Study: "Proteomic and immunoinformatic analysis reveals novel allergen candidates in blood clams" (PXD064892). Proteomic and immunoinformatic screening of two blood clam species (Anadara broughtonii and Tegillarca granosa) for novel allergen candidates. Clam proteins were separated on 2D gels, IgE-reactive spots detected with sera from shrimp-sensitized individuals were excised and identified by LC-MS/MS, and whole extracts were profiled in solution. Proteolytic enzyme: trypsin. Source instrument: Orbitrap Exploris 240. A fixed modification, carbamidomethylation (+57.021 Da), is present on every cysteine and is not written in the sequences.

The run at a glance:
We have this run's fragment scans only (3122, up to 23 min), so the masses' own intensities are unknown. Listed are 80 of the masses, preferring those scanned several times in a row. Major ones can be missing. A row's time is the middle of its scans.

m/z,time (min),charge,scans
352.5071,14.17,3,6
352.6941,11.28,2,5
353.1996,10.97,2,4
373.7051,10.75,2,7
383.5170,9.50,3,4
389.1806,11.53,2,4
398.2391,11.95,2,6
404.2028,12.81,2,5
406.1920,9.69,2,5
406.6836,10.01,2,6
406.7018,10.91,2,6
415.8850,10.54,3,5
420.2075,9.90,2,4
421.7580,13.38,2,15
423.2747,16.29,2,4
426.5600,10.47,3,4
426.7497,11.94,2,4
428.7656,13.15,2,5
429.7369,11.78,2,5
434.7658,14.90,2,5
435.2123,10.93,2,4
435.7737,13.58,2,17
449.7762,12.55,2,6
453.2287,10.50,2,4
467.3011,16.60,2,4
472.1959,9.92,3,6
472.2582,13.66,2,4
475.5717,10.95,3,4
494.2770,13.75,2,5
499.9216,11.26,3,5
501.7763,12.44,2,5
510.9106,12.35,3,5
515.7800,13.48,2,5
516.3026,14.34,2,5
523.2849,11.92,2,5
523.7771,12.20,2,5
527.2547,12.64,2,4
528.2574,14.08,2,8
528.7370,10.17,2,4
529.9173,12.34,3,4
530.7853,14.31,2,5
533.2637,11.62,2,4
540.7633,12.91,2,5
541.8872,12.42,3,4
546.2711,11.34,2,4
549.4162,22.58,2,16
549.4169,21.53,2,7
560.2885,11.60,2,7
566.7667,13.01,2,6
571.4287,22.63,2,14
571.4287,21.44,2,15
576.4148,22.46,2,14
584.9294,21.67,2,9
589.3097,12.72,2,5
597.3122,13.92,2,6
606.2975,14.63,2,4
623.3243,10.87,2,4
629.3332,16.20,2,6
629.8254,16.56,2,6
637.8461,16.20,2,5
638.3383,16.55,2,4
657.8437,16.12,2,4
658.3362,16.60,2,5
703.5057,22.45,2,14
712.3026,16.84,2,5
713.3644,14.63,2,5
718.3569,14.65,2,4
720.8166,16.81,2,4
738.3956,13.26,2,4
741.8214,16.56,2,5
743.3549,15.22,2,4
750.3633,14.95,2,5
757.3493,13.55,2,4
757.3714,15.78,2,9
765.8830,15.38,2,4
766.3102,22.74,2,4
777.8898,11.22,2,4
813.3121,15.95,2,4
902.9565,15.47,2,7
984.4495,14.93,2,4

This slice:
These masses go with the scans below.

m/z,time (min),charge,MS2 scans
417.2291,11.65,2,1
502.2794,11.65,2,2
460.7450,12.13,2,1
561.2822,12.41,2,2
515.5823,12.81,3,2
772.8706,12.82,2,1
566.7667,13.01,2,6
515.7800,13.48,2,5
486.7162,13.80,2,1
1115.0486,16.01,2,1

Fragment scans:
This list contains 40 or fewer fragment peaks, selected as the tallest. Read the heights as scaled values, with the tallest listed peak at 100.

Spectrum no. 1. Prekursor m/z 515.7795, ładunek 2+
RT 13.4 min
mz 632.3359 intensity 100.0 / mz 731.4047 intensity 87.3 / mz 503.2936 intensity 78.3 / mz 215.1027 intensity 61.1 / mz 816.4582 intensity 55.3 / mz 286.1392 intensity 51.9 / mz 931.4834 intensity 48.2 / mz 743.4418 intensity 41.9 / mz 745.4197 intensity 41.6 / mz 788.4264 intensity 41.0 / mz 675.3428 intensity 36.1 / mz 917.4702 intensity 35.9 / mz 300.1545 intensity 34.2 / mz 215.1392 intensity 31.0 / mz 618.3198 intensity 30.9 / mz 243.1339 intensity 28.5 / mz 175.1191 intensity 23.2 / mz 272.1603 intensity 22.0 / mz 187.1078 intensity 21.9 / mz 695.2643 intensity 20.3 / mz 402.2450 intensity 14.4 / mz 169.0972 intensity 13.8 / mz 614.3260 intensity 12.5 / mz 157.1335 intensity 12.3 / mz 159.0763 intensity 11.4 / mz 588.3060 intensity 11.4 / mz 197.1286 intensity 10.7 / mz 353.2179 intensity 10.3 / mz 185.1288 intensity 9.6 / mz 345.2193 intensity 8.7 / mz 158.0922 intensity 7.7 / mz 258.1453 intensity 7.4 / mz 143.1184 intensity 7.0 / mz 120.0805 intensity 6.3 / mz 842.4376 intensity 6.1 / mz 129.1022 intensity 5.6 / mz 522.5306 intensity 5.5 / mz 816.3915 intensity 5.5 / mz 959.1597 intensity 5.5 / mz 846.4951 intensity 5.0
Potential peptides:
1. VDALEQSLR: very high, 99%
Assigned peaks: y1 175.1191; y4 503.2936; y5 632.3359; y6 745.4197; y7 816.4582; y8 931.4834; b2 215.1027; b3 286.1392; y1-NH3 158.0922; y5-H2O 614.3260; a2 187.1078; a3 258.1453; AL-CO internal 157.1335; AL internal 185.1288; LE-CO internal 215.1392; LE internal 243.1339; DAL internal 300.1545

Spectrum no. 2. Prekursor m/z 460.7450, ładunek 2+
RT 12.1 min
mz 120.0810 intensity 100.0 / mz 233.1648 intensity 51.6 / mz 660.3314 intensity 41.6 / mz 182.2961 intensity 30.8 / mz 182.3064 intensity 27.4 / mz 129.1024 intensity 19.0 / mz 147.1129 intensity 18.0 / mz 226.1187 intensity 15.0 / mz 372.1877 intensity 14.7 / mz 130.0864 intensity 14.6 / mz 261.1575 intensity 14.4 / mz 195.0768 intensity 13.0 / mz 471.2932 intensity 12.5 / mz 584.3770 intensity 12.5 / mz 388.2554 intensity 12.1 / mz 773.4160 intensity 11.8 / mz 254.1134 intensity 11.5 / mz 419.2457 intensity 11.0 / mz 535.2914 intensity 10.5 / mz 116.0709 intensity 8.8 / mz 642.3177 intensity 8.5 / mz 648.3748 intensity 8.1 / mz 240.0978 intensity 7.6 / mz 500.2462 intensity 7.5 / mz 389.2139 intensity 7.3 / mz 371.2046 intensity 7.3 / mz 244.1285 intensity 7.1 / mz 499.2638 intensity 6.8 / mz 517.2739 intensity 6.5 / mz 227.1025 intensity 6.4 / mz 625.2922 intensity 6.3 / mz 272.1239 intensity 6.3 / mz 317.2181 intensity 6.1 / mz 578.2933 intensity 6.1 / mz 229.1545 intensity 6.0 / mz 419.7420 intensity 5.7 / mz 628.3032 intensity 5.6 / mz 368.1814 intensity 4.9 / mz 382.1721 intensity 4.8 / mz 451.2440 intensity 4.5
Potential peptides:
1. FLE[Methyl]QQNK: high, 90%
Assigned peaks: y1 147.1129; y3 389.2139; y4 517.2739; y6 773.4160; b2 261.1575; b5 660.3314; y1-H2O 129.1024; y1-NH3 130.0864; y2-NH3 244.1285; y3-H2O 371.2046; y3-NH3 372.1877; y4-H2O 499.2638; y4-NH3 500.2462; b5-H2O 642.3177; a2 233.1648; E[Methyl]Q-H2O internal 254.1134; E[Methyl]Q internal 272.1239; imm. F 120.0810

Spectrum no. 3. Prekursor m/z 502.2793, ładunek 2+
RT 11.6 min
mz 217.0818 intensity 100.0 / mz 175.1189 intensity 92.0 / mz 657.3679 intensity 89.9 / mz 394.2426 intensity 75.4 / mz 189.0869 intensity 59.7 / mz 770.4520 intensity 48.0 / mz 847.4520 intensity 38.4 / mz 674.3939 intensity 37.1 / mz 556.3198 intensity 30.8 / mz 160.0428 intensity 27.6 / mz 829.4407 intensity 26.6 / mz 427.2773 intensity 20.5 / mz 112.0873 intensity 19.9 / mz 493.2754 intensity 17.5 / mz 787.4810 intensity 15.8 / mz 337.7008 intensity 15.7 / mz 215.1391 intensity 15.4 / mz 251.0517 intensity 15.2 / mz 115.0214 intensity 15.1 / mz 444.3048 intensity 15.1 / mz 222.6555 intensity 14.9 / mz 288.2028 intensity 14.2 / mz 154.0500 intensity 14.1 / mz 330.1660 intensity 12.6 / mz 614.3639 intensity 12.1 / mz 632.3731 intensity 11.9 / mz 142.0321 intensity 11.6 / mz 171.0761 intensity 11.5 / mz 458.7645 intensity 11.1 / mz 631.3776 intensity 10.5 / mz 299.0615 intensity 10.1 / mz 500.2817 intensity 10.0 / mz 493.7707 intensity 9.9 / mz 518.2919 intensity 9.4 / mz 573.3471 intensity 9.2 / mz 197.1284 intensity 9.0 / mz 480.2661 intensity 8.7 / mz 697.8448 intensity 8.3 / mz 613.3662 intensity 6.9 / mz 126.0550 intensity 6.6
Potential peptides: unidentified

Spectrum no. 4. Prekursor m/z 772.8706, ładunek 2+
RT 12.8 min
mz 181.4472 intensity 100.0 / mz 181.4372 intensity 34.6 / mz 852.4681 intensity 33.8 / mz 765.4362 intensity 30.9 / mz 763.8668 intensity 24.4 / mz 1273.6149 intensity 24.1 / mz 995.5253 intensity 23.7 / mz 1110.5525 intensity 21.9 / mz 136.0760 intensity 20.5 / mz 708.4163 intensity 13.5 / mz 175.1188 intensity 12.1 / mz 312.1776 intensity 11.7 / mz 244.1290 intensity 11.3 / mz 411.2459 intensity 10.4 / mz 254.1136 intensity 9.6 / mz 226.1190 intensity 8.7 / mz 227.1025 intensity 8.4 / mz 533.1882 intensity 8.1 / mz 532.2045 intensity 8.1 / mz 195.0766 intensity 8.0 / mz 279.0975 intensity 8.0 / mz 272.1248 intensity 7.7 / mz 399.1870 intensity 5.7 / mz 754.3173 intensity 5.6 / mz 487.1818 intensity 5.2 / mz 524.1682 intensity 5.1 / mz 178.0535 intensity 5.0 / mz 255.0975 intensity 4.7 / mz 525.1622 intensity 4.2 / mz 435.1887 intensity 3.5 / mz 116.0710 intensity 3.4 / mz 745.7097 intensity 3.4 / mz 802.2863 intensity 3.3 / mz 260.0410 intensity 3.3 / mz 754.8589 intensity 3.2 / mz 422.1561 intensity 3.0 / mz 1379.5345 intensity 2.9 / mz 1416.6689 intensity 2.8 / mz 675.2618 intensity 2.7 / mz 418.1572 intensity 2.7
Potential peptides:
1. QE[Methyl]YDE[Methyl]SGPSIVHR: high, 90%
Assigned peaks: y1 175.1188; y2 312.1776; y3 411.2459; y6 708.4163; y7 765.4362; y8 852.4681; y9 995.5253; y10 1110.5525; y11 1273.6149; y12 1416.6689; b2 272.1248; b3 435.1887; b2-H2O 254.1136; b2-NH3 255.0975; b3-NH3 418.1572; b4-H2O 532.2045; b4-NH3 533.1882; b5-H2O 675.2618; a2 244.1290; precursor-H2O²⁺ 763.8668; YD internal 279.0975; E[Methyl]YD internal 422.1561; imm. Y 136.0760

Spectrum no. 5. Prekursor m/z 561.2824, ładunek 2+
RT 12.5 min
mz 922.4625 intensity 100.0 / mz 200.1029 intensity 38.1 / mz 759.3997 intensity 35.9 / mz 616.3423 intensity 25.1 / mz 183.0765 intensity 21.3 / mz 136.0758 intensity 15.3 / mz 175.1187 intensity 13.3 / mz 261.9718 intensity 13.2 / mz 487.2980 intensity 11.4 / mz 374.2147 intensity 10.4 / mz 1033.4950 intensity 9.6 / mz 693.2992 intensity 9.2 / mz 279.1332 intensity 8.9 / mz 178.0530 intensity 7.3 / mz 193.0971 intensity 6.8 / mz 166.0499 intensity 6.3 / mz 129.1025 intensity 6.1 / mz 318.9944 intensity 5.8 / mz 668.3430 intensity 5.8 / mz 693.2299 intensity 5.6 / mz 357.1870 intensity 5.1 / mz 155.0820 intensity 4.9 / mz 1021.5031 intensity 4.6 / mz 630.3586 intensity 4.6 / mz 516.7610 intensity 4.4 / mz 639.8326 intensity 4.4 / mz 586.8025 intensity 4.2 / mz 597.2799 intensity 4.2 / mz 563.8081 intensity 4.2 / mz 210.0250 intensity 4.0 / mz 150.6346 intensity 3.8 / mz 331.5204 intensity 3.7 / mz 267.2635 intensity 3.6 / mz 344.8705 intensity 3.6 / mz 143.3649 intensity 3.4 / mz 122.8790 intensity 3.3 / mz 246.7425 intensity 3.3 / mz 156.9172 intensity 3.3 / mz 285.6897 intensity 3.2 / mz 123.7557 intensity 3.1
Potential peptides:
1. AQYE[Methyl]EIANR[Methyl]: low, 60%
2. AQYE[Methyl]E[Methyl]IANR: very low, 15%
3. AQYEE[Methyl]IANR[Methyl]: very low, 15%
Assigned peaks for the first candidate: y3 374.2147; y4 487.2980; y5 616.3423; y6 759.3997; y7 922.4625; b2 200.1029; y3-NH3 357.1870; y8-NH3 1033.4950; y8-H2O²⁺ 516.7610; b2-NH3 183.0765; imm. Y 136.0758

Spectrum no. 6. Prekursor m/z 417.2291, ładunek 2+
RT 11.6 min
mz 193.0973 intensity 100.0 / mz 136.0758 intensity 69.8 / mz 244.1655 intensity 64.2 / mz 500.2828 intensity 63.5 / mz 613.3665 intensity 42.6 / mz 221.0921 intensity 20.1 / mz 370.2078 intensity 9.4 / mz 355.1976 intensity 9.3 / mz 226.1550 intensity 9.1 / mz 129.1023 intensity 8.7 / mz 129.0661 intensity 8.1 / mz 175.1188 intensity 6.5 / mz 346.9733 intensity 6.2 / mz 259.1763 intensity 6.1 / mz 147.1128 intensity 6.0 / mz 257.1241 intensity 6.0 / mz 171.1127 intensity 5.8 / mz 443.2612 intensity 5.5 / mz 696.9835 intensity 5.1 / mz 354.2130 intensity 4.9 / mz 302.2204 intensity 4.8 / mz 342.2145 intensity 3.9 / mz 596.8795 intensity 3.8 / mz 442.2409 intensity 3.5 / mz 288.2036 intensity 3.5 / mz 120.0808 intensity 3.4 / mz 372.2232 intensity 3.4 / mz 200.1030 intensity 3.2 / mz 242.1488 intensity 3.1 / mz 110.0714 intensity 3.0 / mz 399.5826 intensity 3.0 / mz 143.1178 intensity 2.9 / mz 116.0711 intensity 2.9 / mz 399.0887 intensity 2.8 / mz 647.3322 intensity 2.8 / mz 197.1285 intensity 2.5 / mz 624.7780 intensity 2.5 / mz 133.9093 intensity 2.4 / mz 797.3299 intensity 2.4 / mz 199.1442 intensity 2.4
Potential peptides:
1. GYLGAQPK: very high, 99%
Assigned peaks: y1 147.1128; y2 244.1655; y3 372.2232; y4 443.2612; y5 500.2828; y6 613.3665; b2 221.0921; y1-H2O 129.1023; y2-H2O 226.1550; y3-H2O 354.2130; y3-NH3 355.1976; a2 193.0973; GA internal 129.0661; LG-CO internal 143.1178; LG internal 171.1127; AQ internal 200.1030; LGA internal 242.1488; GAQ internal 257.1241; LGAQ internal 370.2078; imm. Y 136.0758

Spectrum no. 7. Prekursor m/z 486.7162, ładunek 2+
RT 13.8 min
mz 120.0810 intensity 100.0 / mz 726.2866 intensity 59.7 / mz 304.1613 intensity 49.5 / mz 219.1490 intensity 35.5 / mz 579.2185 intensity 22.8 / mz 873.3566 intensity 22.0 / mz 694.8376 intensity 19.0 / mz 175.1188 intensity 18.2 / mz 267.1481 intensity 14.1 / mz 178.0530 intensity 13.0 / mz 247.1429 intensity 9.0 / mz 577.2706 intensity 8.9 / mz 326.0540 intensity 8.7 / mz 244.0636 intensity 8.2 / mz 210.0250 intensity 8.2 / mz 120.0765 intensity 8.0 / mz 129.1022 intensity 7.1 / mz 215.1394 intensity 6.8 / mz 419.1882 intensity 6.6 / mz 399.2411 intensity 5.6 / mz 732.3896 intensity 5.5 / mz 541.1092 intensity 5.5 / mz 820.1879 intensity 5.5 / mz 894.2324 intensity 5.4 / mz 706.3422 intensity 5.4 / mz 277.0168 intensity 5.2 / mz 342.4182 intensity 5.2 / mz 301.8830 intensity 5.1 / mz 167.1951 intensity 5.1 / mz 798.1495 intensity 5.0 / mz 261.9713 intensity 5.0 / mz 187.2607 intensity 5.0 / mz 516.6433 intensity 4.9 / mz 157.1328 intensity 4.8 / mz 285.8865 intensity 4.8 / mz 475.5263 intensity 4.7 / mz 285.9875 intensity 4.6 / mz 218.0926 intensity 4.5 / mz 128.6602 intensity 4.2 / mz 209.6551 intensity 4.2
Potential peptides:
1. VFFCDER: very high, 99%
Assigned peaks: y1 175.1188; y2 304.1613; y3 419.1882; y4 579.2185; y5 726.2866; y6 873.3566; b2 247.1429; a2 219.1490; imm. F 120.0810

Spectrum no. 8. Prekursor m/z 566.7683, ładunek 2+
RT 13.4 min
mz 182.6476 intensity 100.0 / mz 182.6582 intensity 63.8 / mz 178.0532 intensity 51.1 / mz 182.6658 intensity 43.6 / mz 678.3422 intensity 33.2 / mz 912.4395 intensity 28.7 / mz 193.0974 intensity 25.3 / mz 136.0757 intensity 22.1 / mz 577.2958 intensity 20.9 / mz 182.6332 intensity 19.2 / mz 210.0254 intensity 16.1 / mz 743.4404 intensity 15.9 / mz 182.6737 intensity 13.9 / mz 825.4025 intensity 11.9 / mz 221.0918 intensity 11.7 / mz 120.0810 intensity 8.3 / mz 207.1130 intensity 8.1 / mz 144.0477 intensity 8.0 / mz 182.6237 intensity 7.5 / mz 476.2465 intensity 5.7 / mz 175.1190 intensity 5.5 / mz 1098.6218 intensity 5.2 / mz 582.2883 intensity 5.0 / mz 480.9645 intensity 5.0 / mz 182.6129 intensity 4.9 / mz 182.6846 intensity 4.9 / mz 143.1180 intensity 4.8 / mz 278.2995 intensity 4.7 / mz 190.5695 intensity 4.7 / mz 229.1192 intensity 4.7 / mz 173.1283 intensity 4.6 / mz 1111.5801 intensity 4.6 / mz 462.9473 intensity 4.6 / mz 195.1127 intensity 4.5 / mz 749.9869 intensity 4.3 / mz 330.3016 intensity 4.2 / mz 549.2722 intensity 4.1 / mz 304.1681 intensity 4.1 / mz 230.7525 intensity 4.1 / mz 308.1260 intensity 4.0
Potential peptides:
1. GYSFTTTAER: high, 90%
Assigned peaks: y1 175.1190; y4 476.2465; y5 577.2958; y6 678.3422; y7 825.4025; y8 912.4395; b2 221.0918; b3 308.1260; a2 193.0974; imm. F 120.0810; imm. Y 136.0757

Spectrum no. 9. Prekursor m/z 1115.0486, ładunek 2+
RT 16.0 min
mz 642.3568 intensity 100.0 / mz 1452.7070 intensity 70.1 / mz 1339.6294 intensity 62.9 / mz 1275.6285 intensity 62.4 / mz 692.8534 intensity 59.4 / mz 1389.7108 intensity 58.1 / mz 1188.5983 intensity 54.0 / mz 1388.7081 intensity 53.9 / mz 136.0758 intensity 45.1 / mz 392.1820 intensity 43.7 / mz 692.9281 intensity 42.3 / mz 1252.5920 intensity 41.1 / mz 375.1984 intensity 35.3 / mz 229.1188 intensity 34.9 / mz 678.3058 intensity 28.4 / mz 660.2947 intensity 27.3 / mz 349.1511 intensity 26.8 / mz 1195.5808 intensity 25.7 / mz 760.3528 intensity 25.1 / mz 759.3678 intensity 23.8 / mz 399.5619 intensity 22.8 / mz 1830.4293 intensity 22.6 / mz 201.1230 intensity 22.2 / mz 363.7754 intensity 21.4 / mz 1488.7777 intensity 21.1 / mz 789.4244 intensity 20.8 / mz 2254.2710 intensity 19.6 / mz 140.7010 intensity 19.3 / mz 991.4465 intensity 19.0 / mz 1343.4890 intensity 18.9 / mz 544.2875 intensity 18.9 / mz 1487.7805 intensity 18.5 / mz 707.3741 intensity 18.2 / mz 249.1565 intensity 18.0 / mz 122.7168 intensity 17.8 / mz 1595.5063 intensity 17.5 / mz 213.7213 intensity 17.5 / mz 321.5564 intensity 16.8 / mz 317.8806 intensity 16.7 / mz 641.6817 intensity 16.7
Potential peptides: no confident match

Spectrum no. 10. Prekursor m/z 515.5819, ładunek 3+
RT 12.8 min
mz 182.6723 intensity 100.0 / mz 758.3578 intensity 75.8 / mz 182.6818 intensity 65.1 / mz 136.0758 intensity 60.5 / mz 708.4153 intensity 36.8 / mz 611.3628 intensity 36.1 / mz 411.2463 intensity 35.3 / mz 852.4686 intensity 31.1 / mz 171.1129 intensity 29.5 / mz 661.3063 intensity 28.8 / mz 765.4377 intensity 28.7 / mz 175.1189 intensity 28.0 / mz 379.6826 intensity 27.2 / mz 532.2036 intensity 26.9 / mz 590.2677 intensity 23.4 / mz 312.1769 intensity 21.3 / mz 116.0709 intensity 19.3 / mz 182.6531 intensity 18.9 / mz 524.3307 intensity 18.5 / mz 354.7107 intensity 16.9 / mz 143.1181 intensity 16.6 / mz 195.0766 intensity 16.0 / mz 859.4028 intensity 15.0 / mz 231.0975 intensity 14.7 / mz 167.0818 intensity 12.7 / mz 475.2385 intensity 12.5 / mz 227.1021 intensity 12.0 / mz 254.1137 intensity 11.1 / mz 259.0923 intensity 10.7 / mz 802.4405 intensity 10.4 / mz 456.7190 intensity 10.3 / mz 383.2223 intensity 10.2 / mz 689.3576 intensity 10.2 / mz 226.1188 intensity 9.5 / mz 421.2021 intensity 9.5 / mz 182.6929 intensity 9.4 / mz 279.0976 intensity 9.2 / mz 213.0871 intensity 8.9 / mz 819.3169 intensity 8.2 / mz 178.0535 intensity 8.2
Potential peptides: unassigned

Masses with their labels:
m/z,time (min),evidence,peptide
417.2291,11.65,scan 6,GYLGAQPK
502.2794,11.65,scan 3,not assigned
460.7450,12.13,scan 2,FLE[Methyl]QQNK
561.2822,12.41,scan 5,AQYE[Methyl]EIANR[Methyl] (site uncertain)
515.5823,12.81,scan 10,not assigned
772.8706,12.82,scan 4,QE[Methyl]YDE[Methyl]SGPSIVHR
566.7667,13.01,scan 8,GYSFTTTAER
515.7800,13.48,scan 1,VDALEQSLR
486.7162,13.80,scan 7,VFFCDER
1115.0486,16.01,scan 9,not assigned